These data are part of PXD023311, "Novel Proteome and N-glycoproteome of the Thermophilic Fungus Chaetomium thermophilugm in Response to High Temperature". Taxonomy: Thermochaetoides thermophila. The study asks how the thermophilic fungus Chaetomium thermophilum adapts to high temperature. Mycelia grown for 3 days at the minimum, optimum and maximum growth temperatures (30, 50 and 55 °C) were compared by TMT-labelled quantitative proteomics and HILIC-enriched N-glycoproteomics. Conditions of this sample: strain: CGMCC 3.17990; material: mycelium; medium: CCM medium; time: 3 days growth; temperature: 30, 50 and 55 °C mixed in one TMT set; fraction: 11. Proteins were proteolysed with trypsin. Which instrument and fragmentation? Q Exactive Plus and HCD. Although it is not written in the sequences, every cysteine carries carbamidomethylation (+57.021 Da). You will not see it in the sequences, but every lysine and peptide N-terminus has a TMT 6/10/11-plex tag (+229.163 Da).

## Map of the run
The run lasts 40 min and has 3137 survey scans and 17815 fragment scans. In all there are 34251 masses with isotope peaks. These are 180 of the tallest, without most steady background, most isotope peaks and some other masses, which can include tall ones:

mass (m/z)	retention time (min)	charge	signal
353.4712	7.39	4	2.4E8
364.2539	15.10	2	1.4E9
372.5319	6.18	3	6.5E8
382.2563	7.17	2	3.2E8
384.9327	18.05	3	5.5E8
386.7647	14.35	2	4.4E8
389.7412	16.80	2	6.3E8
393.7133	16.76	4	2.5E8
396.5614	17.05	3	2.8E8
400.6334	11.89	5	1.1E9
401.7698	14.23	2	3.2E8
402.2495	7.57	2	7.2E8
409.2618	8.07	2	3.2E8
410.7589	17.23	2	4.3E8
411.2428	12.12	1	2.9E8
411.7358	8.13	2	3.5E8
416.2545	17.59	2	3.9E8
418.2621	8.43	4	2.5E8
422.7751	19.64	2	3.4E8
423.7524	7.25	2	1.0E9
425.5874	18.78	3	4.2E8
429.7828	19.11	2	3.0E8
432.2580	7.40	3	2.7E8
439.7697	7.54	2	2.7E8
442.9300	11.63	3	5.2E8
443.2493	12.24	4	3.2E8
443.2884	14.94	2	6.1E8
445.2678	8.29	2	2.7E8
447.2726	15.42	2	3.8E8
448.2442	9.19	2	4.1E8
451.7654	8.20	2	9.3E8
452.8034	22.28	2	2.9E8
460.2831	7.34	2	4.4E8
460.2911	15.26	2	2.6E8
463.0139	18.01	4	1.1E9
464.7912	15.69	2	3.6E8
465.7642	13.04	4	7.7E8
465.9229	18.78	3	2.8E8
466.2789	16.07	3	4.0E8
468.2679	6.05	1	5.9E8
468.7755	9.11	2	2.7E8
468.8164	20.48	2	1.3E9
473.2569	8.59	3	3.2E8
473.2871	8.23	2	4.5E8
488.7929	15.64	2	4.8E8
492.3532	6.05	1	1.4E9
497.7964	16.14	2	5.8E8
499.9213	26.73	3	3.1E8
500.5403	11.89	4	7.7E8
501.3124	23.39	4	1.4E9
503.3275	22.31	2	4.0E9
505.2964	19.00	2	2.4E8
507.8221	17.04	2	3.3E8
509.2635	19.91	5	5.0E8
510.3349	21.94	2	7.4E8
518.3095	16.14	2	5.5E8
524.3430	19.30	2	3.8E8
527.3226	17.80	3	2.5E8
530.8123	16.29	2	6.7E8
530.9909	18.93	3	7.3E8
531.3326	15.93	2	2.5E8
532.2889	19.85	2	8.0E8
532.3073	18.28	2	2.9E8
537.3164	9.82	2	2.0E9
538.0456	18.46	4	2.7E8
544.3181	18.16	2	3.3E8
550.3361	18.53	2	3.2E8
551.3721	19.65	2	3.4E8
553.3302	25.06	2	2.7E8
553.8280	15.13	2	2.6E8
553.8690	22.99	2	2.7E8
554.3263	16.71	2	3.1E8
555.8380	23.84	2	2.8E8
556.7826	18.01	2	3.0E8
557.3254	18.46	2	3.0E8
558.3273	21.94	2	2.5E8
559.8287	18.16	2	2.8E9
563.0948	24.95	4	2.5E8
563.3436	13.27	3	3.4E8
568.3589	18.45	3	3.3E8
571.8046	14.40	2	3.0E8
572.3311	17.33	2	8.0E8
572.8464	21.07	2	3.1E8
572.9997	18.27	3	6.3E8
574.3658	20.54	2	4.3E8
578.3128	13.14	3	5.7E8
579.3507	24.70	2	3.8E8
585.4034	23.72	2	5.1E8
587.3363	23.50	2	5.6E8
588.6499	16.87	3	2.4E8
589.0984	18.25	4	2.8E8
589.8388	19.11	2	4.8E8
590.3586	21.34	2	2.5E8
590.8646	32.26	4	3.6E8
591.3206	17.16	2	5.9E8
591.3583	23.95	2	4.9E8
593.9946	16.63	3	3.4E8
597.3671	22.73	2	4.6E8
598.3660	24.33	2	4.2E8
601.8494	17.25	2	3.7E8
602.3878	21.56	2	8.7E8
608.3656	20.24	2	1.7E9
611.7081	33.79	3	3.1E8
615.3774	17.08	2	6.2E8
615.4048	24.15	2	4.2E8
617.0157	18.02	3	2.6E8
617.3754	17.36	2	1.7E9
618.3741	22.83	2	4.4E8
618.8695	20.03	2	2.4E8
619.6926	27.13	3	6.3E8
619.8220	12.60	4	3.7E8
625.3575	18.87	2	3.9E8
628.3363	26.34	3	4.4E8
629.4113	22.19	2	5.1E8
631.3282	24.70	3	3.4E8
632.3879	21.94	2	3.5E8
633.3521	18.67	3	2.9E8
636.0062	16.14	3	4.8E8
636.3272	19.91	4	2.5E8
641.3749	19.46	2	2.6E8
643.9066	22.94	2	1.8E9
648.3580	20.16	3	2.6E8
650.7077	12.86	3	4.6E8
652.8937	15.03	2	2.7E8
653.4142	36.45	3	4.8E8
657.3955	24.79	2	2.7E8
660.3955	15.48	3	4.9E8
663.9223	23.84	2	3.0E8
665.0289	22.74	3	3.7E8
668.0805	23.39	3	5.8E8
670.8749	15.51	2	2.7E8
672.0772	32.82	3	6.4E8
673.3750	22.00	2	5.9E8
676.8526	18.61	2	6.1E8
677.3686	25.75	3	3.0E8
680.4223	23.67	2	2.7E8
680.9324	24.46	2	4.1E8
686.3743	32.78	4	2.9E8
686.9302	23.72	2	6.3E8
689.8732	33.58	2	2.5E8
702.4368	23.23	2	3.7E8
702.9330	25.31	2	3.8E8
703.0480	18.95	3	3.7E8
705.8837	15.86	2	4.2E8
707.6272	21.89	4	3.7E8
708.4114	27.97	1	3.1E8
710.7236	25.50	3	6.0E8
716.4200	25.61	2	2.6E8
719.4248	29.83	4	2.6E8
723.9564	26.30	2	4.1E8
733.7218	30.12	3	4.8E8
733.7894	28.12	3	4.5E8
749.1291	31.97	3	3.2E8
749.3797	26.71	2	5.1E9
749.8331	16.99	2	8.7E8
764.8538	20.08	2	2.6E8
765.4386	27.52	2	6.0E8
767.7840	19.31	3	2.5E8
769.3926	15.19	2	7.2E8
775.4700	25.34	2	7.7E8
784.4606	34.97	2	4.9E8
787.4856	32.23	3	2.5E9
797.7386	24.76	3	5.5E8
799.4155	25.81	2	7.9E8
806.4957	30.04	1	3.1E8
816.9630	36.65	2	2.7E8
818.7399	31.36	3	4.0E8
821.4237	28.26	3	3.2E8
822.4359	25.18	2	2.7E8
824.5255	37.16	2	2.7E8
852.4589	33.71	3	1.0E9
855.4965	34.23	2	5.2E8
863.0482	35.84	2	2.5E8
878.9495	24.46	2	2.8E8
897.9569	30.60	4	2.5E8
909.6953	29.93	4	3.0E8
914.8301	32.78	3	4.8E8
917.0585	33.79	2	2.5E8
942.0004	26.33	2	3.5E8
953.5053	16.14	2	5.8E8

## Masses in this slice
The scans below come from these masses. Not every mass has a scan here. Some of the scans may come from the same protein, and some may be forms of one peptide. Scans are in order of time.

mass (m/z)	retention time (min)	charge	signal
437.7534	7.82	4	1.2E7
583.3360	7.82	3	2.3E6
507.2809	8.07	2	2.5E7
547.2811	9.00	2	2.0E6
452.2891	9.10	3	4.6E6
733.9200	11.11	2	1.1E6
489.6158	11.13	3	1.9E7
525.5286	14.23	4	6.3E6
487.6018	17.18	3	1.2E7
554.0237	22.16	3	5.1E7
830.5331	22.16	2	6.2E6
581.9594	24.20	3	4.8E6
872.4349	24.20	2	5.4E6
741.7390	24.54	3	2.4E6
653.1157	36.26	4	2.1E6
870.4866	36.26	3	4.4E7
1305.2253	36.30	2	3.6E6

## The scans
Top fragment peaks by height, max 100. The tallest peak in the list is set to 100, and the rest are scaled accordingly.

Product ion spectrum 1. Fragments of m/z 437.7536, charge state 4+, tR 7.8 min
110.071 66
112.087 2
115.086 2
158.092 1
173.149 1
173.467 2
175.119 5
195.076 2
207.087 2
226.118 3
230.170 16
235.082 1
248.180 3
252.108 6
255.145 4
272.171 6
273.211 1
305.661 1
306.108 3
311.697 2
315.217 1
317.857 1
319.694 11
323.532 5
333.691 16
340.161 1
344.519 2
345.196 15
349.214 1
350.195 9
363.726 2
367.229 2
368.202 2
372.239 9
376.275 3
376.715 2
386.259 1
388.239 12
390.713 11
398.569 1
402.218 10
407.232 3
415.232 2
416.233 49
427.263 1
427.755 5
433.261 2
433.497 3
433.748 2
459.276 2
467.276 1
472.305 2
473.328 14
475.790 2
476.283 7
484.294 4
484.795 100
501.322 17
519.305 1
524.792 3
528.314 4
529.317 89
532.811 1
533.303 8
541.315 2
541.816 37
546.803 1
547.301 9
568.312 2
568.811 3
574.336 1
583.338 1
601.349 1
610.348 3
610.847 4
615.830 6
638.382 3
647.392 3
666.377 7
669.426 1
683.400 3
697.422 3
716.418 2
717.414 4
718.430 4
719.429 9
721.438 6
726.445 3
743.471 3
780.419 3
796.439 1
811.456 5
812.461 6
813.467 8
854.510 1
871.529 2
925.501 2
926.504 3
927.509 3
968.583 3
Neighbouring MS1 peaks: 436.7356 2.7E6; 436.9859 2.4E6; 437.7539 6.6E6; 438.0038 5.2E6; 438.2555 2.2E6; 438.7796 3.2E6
Peptide: DALHNPQNKPR (99%)
From: Coatomer subunit beta (CTHT_0034860, G0S6G7, Chaetomium thermophilum)
Peak labels: 110.071 [Imm-H], 112.087 [Imm-R-NH3], 158.092 [y1-NH3], 175.119 [y1], 226.118 [internal-PQ], 230.170 [cleaved tag], 252.108 [internal-HN], 255.145 [y2-NH3], 272.171 [y2], 315.217 [y3^2], 323.532 [y6^3], 333.691 [b4^2], 340.161 [internal-NPQ], 345.196 [b1], 363.726 [y4-NH3^2], 372.239 [y4^2], 388.239 [a2], 390.713 [b5^2], 407.232 [y8^3], 416.233 [b2], 427.755 [y5-NH3^2], 433.497 [p-NH3^4], 433.748 [p-NH3^4 M+1], 472.305 [internal-NK], 476.283 [y6-NH3^2], 484.795 [y6^2], 501.322 [a3], 529.317 [b3], 533.303 [y7-NH3^2], 541.816 [y7^2], 583.338 [p^3], 610.348 [y8^2], 610.847 [y8^2 M+1], 638.382 [a4], 666.377 [b4], 697.422 [internal-PQNK], 726.445 [y4-NH3], 743.471 [y4], 780.419 [b5], 854.510 [y5-NH3], 871.529 [y5], 968.583 [y6]

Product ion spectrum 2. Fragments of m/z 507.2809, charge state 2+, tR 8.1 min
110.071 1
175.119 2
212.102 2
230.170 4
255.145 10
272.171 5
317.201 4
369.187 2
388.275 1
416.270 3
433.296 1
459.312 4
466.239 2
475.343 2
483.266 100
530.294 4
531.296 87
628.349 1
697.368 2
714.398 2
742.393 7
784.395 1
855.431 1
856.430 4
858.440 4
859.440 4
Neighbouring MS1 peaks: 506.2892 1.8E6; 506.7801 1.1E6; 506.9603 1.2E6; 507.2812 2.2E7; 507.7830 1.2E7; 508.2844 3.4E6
Peptide: SVDPNPR (99%)
From: Histone-binding protein RBBP4-like N-terminal domain-containing protein (CTHT_0028490, G0S7Q9, Chaetomium thermophilum)
Peak labels: 175.119 [y1], 212.102 [internal-PN], 230.170 [cleaved tag], 255.145 [y2-NH3], 272.171 [y2], 317.201 [b1], 369.187 [y3-NH3], 388.275 [a2], 416.270 [b2], 466.239 [y4-NH3], 483.266 [y4], 531.296 [b3], 628.349 [b4], 697.368 [y6], 714.398 [a5], 742.393 [b5]

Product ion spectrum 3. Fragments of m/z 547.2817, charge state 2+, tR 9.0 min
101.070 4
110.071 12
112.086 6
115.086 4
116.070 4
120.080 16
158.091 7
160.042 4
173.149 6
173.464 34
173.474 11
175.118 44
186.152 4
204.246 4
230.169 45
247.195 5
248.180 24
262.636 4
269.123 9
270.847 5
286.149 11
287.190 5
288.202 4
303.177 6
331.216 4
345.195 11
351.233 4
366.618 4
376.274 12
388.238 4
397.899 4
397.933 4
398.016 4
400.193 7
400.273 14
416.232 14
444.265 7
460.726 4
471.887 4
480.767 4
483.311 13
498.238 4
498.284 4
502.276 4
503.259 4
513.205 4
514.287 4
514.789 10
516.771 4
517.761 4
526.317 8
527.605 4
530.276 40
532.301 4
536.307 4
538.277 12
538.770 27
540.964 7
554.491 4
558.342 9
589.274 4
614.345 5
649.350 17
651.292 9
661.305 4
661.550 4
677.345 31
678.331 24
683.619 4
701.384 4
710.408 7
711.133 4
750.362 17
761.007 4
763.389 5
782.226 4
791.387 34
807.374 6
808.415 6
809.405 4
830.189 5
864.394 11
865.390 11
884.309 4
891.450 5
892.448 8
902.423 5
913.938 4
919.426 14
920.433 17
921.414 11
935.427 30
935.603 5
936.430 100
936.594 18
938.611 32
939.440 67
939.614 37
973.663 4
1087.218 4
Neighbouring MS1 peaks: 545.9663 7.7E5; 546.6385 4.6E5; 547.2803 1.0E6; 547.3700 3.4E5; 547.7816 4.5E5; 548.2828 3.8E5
Peptide: GENFNQR (98%)
From: General negative regulator of transcription subunit 1 (CTHT_0042750, G0SAL9, Chaetomium thermophilum)
Peak labels: 101.070 [Imm-Q], 112.086 [Imm-R-NH3], 120.080 [Imm-F], 158.091 [y1-NH3], 175.118 [y1], 230.169 [cleaved tag], 286.149 [y2-NH3], 287.190 [b1], 303.177 [y2], 388.238 [a2], 400.193 [y3-NH3], 416.232 [b2], 502.276 [a3], 530.276 [b3], 538.277 [p-H2O^2], 538.770 [p-NH3^2], 649.350 [a4], 661.305 [y5-NH3], 677.345 [b4], 678.331 [y5], 763.389 [a5], 791.387 [b5], 807.374 [y6], 902.423 [b6-NH3]

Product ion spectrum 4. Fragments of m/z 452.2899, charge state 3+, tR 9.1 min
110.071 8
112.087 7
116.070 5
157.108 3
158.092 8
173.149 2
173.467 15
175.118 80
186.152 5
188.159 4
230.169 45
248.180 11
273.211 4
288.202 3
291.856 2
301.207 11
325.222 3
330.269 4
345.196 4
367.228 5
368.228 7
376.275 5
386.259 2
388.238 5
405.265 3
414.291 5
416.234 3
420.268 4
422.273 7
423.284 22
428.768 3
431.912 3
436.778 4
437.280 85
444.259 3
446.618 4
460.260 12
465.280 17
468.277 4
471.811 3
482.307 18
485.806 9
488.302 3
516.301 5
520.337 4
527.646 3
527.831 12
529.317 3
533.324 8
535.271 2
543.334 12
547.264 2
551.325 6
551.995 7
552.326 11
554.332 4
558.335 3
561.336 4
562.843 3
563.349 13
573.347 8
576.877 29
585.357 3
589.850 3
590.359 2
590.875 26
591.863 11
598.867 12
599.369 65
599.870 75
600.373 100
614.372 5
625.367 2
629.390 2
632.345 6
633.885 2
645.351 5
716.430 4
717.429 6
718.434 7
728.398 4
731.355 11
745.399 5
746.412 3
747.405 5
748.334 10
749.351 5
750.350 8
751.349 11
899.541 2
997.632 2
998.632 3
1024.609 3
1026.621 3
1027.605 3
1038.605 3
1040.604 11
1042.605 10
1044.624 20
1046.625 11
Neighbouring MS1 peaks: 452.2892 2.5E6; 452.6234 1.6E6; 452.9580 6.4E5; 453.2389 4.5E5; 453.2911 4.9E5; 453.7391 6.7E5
Peptide: ASQKPPLR (99%)
From: Coatomer subunit beta (CTHT_0034860, G0S6G7, Chaetomium thermophilum)
Peak labels: 112.087 [Imm-R-NH3], 157.108 [y1-H2O], 158.092 [y1-NH3], 175.118 [y1], 230.169 [cleaved tag], 273.211 [a1], 288.202 [y2], 301.207 [b1], 368.228 [y3-NH3], 388.238 [b2], 428.768 [b4-NH3^2], 437.280 [b4^2], 446.618 [p-NH3^3], 465.280 [y4-NH3], 482.307 [y4], 485.806 [b5^2], 488.302 [a3], 516.301 [b3], 527.831 [y7^2], 590.875 [b7^2]

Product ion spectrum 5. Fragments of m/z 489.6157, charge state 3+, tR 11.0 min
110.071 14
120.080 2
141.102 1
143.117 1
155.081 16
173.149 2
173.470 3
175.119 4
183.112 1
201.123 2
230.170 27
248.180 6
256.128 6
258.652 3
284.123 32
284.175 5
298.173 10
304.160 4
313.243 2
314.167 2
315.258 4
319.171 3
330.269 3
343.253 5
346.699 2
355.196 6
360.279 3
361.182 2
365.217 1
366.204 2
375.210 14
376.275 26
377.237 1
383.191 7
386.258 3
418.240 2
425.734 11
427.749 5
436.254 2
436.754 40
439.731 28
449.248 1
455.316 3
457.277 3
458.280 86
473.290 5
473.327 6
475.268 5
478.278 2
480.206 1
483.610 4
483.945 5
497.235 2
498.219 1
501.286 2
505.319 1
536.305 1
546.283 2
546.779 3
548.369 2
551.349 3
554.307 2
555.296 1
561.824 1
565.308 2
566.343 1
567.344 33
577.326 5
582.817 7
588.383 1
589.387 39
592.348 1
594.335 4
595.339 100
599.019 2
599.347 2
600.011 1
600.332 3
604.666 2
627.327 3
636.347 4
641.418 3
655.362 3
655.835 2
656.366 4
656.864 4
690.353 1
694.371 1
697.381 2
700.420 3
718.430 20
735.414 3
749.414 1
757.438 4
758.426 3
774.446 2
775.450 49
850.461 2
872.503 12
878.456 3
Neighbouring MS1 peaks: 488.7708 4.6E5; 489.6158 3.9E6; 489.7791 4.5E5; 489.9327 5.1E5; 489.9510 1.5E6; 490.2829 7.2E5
Peptide: IDHPGEVNK (99%)
From: Histone-binding protein RBBP4-like N-terminal domain-containing protein (CTHT_0028490, G0S7Q9, Chaetomium thermophilum)
Peak labels: 110.071 [Imm-H], 155.081 [internal-PG], 230.170 [cleaved tag], 284.123 [internal-PGE], 298.173 [b3^2], 315.258 [a1], 343.253 [b1], 346.699 [b4^2], 366.204 [b5-H2O^2], 375.210 [b5^2], 376.275 [y1], 383.191 [internal-PGEV], 427.749 [y6-H2O^2], 436.754 [y6^2], 439.731 [b6^2], 458.280 [b2], 473.290 [y2-NH3], 483.610 [p-H2O^3], 483.945 [p-NH3^3], 497.235 [internal-PGEVN], 546.283 [b8^2], 567.344 [a3], 577.326 [b3-H2O], 589.387 [y3], 595.339 [b3], 700.420 [y4-H2O], 718.430 [y4], 749.414 [b5], 757.438 [y5-H2O], 758.426 [y5-NH3], 775.450 [y5], 850.461 [a6], 872.503 [y6], 878.456 [b6]

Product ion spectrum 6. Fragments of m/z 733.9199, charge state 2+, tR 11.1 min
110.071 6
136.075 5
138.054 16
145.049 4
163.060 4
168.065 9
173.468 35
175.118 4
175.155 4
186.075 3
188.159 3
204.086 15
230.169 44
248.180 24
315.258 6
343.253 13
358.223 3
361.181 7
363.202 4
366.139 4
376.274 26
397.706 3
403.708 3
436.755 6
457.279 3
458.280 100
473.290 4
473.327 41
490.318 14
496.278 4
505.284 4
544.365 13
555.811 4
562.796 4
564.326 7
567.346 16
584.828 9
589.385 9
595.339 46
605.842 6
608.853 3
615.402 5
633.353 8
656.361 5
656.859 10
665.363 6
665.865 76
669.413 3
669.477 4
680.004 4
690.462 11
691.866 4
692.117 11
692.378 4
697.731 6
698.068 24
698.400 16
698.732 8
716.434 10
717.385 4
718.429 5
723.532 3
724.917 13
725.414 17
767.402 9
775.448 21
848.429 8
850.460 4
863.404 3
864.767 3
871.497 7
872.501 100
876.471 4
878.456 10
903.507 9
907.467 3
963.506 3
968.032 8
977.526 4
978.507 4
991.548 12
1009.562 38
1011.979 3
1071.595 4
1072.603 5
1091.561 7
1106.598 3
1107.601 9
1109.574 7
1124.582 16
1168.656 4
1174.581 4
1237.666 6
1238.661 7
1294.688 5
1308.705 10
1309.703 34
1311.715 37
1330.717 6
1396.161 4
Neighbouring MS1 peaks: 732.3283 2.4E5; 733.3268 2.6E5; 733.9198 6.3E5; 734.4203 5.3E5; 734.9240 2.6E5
The same neutral mass as scan 5, in a different charge state and at about the same time. Recurring here: scan 5's b3, b6, y1, y3, y4, y5, y6 and y6^2.
Peptide: IDHPGEVNK (99%)
From: Histone-binding protein RBBP4-like N-terminal domain-containing protein (CTHT_0028490, G0S7Q9, Chaetomium thermophilum)
Peak labels: 110.071 [Imm-H], 230.169 [cleaved tag], 315.258 [a1], 343.253 [b1], 376.274 [y1], 436.755 [y6^2], 458.280 [b2], 473.290 [y2-NH3], 490.318 [y2], 496.278 [y7-H2O^2], 505.284 [y7^2], 562.796 [y8^2], 567.346 [a3], 589.385 [y3], 595.339 [b3], 718.429 [y4], 724.917 [p-H2O^2], 725.414 [p-NH3^2], 775.448 [y5], 850.460 [a6], 872.501 [y6], 878.456 [b6], 977.526 [b7], 991.548 [y7-H2O], 1009.562 [y7], 1091.561 [b8], 1124.582 [y8]

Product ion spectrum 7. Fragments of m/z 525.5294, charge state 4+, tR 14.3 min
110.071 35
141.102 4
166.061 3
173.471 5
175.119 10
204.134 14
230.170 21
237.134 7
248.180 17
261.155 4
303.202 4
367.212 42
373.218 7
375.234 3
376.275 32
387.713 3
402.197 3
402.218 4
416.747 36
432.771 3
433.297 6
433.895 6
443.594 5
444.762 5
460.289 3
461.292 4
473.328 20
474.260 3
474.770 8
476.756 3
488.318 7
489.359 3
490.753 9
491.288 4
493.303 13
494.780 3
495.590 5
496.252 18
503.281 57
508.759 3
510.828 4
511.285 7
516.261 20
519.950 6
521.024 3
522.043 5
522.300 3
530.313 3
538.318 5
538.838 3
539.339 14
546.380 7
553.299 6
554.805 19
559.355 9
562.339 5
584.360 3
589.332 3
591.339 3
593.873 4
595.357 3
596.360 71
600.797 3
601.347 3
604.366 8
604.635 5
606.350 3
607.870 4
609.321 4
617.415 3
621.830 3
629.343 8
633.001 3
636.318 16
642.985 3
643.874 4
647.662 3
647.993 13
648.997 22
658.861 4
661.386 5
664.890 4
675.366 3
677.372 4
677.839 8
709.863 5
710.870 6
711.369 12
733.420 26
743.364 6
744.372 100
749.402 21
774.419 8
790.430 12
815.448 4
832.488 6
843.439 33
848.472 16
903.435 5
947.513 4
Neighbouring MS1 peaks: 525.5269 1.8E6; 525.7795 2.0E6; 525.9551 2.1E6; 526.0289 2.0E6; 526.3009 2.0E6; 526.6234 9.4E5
Peptide: NYKEDMDREATIR (55%)
From: Proteasome subunit alpha type (CTHT_0069850, G0SHF6, Chaetomium thermophilum), if the peptide is right
Peak labels: 175.119 [y1], 230.170 [cleaved tag], 373.218 [y6^2], 432.771 [b3^2], 460.289 [y4], 496.252 [y8^2], 521.024 [p-H2O^4], 554.805 [b5^2], 589.332 [y5], 604.635 [b11^3], 677.839 [b7^2], 843.439 [y7-NH3]

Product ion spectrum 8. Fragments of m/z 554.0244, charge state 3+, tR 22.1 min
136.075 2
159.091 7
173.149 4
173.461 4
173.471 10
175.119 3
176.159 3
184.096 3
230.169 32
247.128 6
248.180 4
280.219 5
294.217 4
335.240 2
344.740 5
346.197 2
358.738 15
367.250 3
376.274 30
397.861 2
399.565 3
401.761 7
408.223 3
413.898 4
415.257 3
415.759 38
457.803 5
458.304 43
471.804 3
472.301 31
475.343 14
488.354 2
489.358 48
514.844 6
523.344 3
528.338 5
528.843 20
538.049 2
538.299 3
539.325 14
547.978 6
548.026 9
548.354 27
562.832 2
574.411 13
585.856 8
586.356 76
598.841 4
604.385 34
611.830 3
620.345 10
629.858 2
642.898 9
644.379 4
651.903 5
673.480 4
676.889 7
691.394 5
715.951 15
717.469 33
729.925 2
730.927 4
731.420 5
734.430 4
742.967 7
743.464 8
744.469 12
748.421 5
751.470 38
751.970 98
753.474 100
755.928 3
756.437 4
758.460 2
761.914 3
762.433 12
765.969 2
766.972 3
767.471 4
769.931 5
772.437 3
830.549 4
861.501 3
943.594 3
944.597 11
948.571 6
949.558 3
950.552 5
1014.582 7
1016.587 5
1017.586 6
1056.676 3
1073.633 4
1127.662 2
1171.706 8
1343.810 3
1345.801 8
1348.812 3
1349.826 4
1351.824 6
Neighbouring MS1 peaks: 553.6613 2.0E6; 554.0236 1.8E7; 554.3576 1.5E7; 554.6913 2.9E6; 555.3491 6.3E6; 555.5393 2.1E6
Peptide: KENILDLK (99%)
From: Sm domain-containing protein (CTHT_0011670, G0S0Y4, Chaetomium thermophilum)
Peak labels: 230.169 [cleaved tag], 294.217 [b1^2], 358.738 [b2^2], 376.274 [y1], 415.759 [b3^2], 472.301 [b4^2], 489.358 [y2], 528.843 [b5^2], 548.026 [p-H2O^3], 586.356 [b6^2], 604.385 [y3], 642.898 [b7^2], 717.469 [y4], 830.549 [y5], 943.594 [b4], 944.597 [y6], 1056.676 [b5], 1073.633 [y7], 1171.706 [b6]

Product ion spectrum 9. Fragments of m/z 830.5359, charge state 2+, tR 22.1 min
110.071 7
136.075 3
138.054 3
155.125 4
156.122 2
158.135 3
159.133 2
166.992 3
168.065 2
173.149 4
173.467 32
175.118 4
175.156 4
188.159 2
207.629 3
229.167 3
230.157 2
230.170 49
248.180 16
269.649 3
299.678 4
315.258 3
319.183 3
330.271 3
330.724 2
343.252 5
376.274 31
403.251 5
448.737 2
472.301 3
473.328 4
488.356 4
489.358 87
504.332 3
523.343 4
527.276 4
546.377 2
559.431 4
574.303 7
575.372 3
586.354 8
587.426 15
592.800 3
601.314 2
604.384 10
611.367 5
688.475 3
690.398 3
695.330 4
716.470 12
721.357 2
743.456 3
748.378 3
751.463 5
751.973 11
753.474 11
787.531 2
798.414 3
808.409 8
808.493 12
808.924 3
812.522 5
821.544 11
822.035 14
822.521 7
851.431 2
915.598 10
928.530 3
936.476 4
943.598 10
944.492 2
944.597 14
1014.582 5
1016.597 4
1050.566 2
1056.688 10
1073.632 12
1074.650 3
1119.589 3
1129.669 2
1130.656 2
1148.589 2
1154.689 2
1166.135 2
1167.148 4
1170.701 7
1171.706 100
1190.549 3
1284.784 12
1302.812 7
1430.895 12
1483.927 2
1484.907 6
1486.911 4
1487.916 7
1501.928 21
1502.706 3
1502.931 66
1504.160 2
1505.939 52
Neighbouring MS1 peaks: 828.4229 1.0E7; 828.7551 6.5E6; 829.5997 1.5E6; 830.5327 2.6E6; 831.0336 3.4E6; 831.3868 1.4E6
Same neutral mass as scan 8, at another charge and at about the same time. Recurring here: scan 8's b5, b6, b6^2, y1, y2, y3, y6 and y7.
Peptide: KENILDLK (95%)
From: Sm domain-containing protein (CTHT_0011670, G0S0Y4, Chaetomium thermophilum)
Peak labels: 230.170 [cleaved tag], 376.274 [y1], 472.301 [b4^2], 489.358 [y2], 559.431 [a1], 586.354 [b6^2], 587.426 [b1], 604.384 [y3], 688.475 [a2], 716.470 [b2], 915.598 [a4], 943.598 [b4], 944.597 [y6], 1056.688 [b5], 1073.632 [y7], 1154.689 [b6-NH3], 1171.706 [b6], 1284.784 [b7]

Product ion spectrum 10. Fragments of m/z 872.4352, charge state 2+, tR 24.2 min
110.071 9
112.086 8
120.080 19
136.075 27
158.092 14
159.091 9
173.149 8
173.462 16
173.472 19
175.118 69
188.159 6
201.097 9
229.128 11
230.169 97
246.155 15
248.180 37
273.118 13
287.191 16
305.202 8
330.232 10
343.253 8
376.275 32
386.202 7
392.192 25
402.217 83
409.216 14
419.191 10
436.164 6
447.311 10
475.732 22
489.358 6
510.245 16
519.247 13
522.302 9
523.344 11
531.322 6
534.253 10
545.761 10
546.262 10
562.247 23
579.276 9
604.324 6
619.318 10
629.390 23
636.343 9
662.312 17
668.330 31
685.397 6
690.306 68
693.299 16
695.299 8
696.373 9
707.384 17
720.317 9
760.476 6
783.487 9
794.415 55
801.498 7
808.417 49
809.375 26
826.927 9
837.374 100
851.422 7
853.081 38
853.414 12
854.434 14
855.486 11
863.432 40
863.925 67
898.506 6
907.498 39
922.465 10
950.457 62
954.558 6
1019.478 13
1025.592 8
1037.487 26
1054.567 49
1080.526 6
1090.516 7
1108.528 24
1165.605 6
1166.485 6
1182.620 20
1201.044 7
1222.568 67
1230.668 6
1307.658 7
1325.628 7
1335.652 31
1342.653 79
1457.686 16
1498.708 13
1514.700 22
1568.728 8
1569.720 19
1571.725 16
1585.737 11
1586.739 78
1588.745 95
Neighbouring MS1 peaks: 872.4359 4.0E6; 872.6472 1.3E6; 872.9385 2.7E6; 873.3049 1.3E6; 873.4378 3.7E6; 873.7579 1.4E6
Peptide: GDCQFLSANLYAR (99%)
From: Coatomer subunit beta (CTHT_0034860, G0S6G7, Chaetomium thermophilum)
Peak labels: 112.086 [Imm-R-NH3], 120.080 [Imm-F], 136.075 [Imm-Y], 158.092 [y1-NH3], 175.118 [y1], 229.128 [y2-NH3], 230.169 [cleaved tag], 246.155 [y2], 273.118 [internal-SAN], 287.191 [b1], 386.202 [internal-LSAN], 392.192 [y3-NH3], 402.217 [b2], 409.216 [y3], 436.164 [internal-CQF], 522.302 [y4], 534.253 [a3], 562.247 [b3], 619.318 [y5-NH3], 636.343 [y5], 662.312 [a4], 690.306 [b4], 707.384 [y6], 794.415 [y7], 809.375 [a5], 837.374 [b5], 863.432 [p-H2O^2], 863.925 [p-NH3^2], 907.498 [y8], 922.465 [a6], 950.457 [b6], 1019.478 [b7-H2O], 1037.487 [b7], 1054.567 [y9], 1080.526 [a8], 1090.516 [b8-H2O], 1108.528 [b8], 1165.605 [y10-NH3], 1182.620 [y10], 1222.568 [b9], 1307.658 [a10], 1325.628 [y11-NH3], 1335.652 [b10], 1342.653 [y11], 1457.686 [y12], 1498.708 [b11]

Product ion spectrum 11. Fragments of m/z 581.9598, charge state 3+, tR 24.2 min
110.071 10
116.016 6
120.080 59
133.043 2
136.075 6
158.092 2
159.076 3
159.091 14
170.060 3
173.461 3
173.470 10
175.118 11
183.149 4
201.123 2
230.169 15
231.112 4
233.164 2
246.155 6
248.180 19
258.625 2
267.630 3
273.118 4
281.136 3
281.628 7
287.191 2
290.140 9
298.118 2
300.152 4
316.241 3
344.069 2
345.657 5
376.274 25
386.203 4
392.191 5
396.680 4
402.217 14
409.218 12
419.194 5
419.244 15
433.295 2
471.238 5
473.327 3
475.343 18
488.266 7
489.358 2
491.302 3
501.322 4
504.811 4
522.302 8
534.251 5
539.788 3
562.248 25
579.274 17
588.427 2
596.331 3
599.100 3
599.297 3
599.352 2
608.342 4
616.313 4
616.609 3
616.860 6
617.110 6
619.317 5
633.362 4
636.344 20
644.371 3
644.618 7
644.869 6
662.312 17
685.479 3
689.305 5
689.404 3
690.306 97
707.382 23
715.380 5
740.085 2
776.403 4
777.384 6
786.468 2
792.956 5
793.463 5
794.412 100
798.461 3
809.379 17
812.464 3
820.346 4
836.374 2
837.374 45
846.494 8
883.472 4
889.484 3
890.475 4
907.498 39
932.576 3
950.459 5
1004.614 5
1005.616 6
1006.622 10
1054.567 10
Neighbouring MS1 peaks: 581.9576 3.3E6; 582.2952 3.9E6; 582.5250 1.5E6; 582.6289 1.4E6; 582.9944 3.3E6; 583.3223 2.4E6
Same neutral mass as scan 10, at another charge and at about the same time. Shared peaks include scan 10's y2, y3, y4, y5, y6, y7, y8 and y9.
Peptide: GDCQFLSANLYAR (99%)
From: Coatomer subunit beta (CTHT_0034860, G0S6G7, Chaetomium thermophilum)
Peak labels: 120.080 [Imm-F], 133.043 [Imm-C(cam)], 136.075 [Imm-Y], 158.092 [y1-NH3], 159.076 [internal-SA], 175.118 [y1], 201.123 [internal-LS], 230.169 [cleaved tag], 246.155 [y2], 273.118 [internal-SAN], 287.191 [b1], 386.203 [internal-LSAN], 392.191 [y3-NH3], 402.217 [b2], 409.218 [y3], 522.302 [y4], 534.251 [a3], 562.248 [b3], 619.317 [y5-NH3], 636.344 [y5], 662.312 [a4], 690.306 [b4], 707.382 [y6], 776.403 [y7-H2O], 777.384 [y7-NH3], 794.412 [y7], 809.379 [a5], 820.346 [b5-NH3], 837.374 [b5], 889.484 [y8-H2O], 890.475 [y8-NH3], 907.498 [y8], 950.459 [b6], 1054.567 [y9]

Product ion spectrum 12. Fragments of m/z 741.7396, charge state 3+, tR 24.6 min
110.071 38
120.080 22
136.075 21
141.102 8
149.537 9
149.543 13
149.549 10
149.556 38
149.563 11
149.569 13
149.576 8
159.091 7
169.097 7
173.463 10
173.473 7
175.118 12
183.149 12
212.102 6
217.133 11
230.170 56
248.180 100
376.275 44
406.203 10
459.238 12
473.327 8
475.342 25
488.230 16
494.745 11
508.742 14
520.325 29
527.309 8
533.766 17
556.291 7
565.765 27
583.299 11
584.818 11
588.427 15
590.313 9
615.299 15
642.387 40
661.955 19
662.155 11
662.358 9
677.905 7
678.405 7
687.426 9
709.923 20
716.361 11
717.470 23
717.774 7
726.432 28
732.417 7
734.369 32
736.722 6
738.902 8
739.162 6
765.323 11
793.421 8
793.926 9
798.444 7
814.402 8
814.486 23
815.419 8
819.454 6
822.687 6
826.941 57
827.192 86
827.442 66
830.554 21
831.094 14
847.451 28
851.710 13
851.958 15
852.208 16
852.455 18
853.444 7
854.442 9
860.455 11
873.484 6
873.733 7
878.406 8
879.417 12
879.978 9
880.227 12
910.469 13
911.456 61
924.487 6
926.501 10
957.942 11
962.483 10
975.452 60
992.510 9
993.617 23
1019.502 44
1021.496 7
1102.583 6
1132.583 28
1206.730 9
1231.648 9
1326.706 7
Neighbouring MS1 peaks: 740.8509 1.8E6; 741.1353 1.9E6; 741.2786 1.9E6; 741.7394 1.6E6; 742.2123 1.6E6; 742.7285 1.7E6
Peptide: M[Oxidation]QPNYHNVYIELVK as its M+1 isotope (99%)
From: General negative regulator of transcription subunit 1 (CTHT_0042750, G0SAL9, Chaetomium thermophilum)
Peak labels: 110.071 [Imm-H], 136.075 [Imm-Y], 230.170 [cleaved tag], 376.275 [y1], 475.342 [y2], 508.742 [b6^2], 565.765 [b7^2], 588.427 [y3], 615.299 [b8^2], 716.361 [b4], 717.470 [y4], 815.419 [b5-CH4SO], 830.554 [y5], 879.417 [b5], 993.617 [y6], 1206.730 [y8]

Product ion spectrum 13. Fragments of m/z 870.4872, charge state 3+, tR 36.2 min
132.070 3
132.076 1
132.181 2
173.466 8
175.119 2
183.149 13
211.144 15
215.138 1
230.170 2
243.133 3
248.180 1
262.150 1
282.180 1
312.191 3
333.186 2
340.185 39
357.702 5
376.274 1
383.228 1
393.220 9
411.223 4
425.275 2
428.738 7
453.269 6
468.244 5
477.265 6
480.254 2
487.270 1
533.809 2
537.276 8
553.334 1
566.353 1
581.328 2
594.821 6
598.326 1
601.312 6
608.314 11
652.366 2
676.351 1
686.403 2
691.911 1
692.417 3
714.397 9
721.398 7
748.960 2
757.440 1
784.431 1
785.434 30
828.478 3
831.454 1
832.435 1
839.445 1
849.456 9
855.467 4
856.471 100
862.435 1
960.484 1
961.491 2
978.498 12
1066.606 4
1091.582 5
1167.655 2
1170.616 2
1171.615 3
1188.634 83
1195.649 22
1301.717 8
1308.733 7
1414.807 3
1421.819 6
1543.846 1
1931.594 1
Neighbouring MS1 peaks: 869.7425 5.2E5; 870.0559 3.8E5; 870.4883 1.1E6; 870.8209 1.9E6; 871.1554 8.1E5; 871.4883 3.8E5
Peptide: EQNLAAPLEILPLEQIAGFASR (99%)
From: ABM domain-containing protein (CTHT_0020870, G0S3F9, Chaetomium thermophilum)
Peak labels: 175.119 [y1], 183.149 [internal-PL-CO], 211.144 [internal-PL], 215.138 [internal-LE-CO], 230.170 [cleaved tag], 243.133 [internal-LE], 262.150 [y2], 282.180 [internal-APL], 333.186 [y3], 340.185 [internal-PLE], 411.223 [internal-APLE], 453.269 [internal-PLEI], 468.244 [internal-PLEQ], 480.254 [y4], 487.270 [b2], 537.276 [y5], 566.353 [internal-PLEIL], 581.328 [internal-PLEQI], 594.821 [y11^2], 601.312 [b3], 608.314 [y6], 652.366 [internal-PLEQIA], 686.403 [a4], 714.397 [b4], 721.398 [y7], 757.440 [a5], 785.434 [b5], 828.478 [a6], 832.435 [y8-NH3], 839.445 [b6-NH3], 849.456 [y8], 856.471 [b6], 960.484 [y9-H2O], 978.498 [y9], 1066.606 [b8], 1091.582 [y10], 1167.655 [a9], 1170.616 [y11-H2O], 1171.615 [y11-NH3], 1188.634 [y11], 1195.649 [b9], 1301.717 [y12], 1308.733 [b10], 1414.807 [y13], 1421.819 [b11], 1543.846 [y14]

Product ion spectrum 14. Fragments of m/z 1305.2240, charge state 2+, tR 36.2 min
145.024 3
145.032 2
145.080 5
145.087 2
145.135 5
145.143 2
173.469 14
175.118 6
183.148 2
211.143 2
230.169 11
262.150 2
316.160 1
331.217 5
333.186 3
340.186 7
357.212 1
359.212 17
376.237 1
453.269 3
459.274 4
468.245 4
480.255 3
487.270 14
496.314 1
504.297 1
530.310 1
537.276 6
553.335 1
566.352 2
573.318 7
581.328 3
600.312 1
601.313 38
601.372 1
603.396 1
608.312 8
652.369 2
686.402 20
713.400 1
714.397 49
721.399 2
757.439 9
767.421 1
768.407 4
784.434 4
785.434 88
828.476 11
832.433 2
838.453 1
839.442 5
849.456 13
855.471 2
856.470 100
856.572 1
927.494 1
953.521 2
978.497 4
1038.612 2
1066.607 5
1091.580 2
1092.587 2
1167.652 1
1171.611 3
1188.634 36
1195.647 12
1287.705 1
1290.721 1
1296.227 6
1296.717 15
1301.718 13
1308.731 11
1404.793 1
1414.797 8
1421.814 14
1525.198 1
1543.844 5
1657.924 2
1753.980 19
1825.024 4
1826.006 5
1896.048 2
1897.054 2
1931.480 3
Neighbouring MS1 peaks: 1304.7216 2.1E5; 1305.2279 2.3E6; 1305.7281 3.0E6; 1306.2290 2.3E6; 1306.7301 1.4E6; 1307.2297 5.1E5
Same neutral mass as scan 13, in a different charge state and at about the same time. Recurring here: scan 13's y7, y8, y9, y10, y11, y12, y13 and y14.
Peptide: EQNLAAPLEILPLEQIAGFASR (99%)
From: ABM domain-containing protein (CTHT_0020870, G0S3F9, Chaetomium thermophilum)
Peak labels: 175.118 [y1], 183.148 [internal-PL-CO], 211.143 [internal-PL], 230.169 [cleaved tag], 262.150 [y2], 316.160 [y3-NH3], 331.217 [a1], 333.186 [y3], 340.186 [internal-PLE], 359.212 [b1], 453.269 [internal-PLEI], 459.274 [a2], 468.245 [internal-PLEQ], 480.255 [y4], 487.270 [b2], 537.276 [y5], 566.352 [internal-PLEIL], 573.318 [a3], 581.328 [internal-PLEQI], 601.313 [b3], 608.312 [y6], 652.369 [internal-PLEQIA], 686.402 [a4], 714.397 [b4], 721.399 [y7], 757.439 [a5], 767.421 [b5-H2O], 768.407 [b5-NH3], 785.434 [b5], 828.476 [a6], 832.433 [y8-NH3], 838.453 [b6-H2O], 839.442 [b6-NH3], 849.456 [y8], 856.470 [b6], 953.521 [b7], 978.497 [y9], 1038.612 [a8], 1066.607 [b8], 1091.580 [y10], 1092.587 [y10 M+1], 1167.652 [a9], 1171.611 [y11-NH3], 1188.634 [y11], 1195.647 [b9], 1290.721 [b10-H2O], 1296.227 [p-H2O^2], 1296.717 [p-NH3^2], 1301.718 [y12], 1308.731 [b10], 1404.793 [b11-NH3], 1414.797 [y13], 1421.814 [b11], 1543.844 [y14], 1753.980 [y16], 1825.024 [y17], 1896.048 [y18], 1897.054 [y18 M+1]

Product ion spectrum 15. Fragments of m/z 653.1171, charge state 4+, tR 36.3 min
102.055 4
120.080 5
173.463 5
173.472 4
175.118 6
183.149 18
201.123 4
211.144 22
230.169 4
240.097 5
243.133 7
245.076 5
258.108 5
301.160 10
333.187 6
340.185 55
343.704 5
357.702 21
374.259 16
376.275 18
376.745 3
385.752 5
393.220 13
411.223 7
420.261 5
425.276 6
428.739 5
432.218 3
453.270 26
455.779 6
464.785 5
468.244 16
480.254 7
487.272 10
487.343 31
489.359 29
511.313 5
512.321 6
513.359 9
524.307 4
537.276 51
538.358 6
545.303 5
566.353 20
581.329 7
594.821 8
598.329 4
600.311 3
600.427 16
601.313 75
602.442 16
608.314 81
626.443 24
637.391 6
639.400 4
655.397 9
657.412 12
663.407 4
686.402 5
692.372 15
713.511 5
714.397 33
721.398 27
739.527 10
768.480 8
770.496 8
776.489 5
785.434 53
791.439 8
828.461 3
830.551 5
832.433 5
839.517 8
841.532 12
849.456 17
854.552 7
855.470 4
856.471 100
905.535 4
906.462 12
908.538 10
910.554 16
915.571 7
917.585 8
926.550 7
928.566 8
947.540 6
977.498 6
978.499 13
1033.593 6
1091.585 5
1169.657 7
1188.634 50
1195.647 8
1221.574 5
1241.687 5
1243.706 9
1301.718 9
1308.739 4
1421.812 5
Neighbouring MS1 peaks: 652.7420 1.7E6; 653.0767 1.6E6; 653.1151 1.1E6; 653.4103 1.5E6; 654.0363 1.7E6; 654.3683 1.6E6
The same neutral mass as scan 13, at another charge and at about the same time. The peaks in common include that scan's y6, y7, y8, y9, y10, y11, y11^2 and y12.
Peptide: EQNLAAPLEILPLEQIAGFASR (99%)
From: ABM domain-containing protein (CTHT_0020870, G0S3F9, Chaetomium thermophilum)
Peak labels: 102.055 [Imm-E], 120.080 [Imm-F], 175.118 [y1], 183.149 [internal-PL-CO], 211.144 [internal-PL], 230.169 [cleaved tag], 240.097 [internal-EQ-H2O], 243.133 [internal-LE], 258.108 [internal-EQ], 333.187 [y3], 340.185 [internal-PLE], 411.223 [internal-APLE], 453.270 [internal-PLEI], 468.244 [internal-PLEQ], 480.254 [y4], 487.272 [b2], 537.276 [y5], 566.353 [internal-PLEIL], 581.329 [internal-PLEQI], 594.821 [y11^2], 601.313 [b3], 608.314 [y6], 663.407 [internal-PLEILP], 686.402 [a4], 714.397 [b4], 721.398 [y7], 785.434 [b5], 832.433 [y8-NH3], 849.456 [y8], 856.471 [b6], 978.499 [y9], 1091.585 [y10], 1188.634 [y11], 1195.647 [b9], 1301.718 [y12], 1308.739 [b10], 1421.812 [b11]
Likely also present: AVLLIDEADVFLEQR, charge 3, m/z 654.04; its peaks: 432.218 [y3], 513.359 [b3], 545.303 [y4], 626.443 [b4], 692.372 [y5], 739.527 [b5], 791.439 [y6], 854.552 [b6], 906.462 [y7], 977.498 [y8], 1169.657 [b9], 1221.574 [y10]

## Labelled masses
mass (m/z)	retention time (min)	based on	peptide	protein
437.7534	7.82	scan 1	DALHNPQNKPR	Coatomer subunit beta (G0S6G7)
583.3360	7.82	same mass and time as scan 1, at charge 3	DALHNPQNKPR	Coatomer subunit beta (G0S6G7)
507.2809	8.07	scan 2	SVDPNPR	Histone-binding protein RBBP4-like N-terminal domain-containing protein (G0S7Q9)
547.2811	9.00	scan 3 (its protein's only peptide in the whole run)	GENFNQR	General negative regulator of transcription subunit 1 (G0SAL9) (rests on one peptide)
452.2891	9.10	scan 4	ASQKPPLR	Coatomer subunit beta (G0S6G7)
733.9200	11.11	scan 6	IDHPGEVNK	Histone-binding protein RBBP4-like N-terminal domain-containing protein (G0S7Q9)
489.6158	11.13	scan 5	IDHPGEVNK	Histone-binding protein RBBP4-like N-terminal domain-containing protein (G0S7Q9)
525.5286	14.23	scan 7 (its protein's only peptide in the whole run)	NYKEDMDREATIR (uncertain)	Proteasome subunit alpha type (G0SHF6), if the peptide is right (rests on one peptide)
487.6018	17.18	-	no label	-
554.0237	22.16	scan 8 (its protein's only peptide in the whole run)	KENILDLK	Sm domain-containing protein (G0S0Y4) (rests on one peptide)
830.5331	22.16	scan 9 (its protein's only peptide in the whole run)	KENILDLK	Sm domain-containing protein (G0S0Y4) (rests on one peptide)
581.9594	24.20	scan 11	GDCQFLSANLYAR	Coatomer subunit beta (G0S6G7)
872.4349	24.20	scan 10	GDCQFLSANLYAR	Coatomer subunit beta (G0S6G7)
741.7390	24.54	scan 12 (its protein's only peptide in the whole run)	M[Oxidation]QPNYHNVYIELVK as its M+1 isotope	General negative regulator of transcription subunit 1 (G0SAL9) (rests on one peptide)
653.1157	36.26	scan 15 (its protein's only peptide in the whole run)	EQNLAAPLEILPLEQIAGFASR	ABM domain-containing protein (G0S3F9) (rests on one peptide)
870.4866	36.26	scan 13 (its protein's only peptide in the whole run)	EQNLAAPLEILPLEQIAGFASR	ABM domain-containing protein (G0S3F9) (rests on one peptide)
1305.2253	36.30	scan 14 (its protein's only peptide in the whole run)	EQNLAAPLEILPLEQIAGFASR	ABM domain-containing protein (G0S3F9) (rests on one peptide)

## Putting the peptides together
- Scans 1, 4, 10 and 11: 3 peptides of Coatomer subunit beta (CTHT_0034860, G0S6G7, Chaetomium thermophilum). These scans cover residues 233-243, 549-556 and 895-907 of its 959 residues.
- Scans 2, 5 and 6: 2 peptides of Histone-binding protein RBBP4-like N-terminal domain-containing protein (CTHT_0028490, G0S7Q9, Chaetomium thermophilum). These scans cover residues 100-106 and 138-146 of its 439 residues.
- Scans 3 and 12: 2 peptides of General negative regulator of transcription subunit 1 (CTHT_0042750, G0SAL9, Chaetomium thermophilum). These scans cover residues 974-987 and 1803-1809 of its 2193 residues.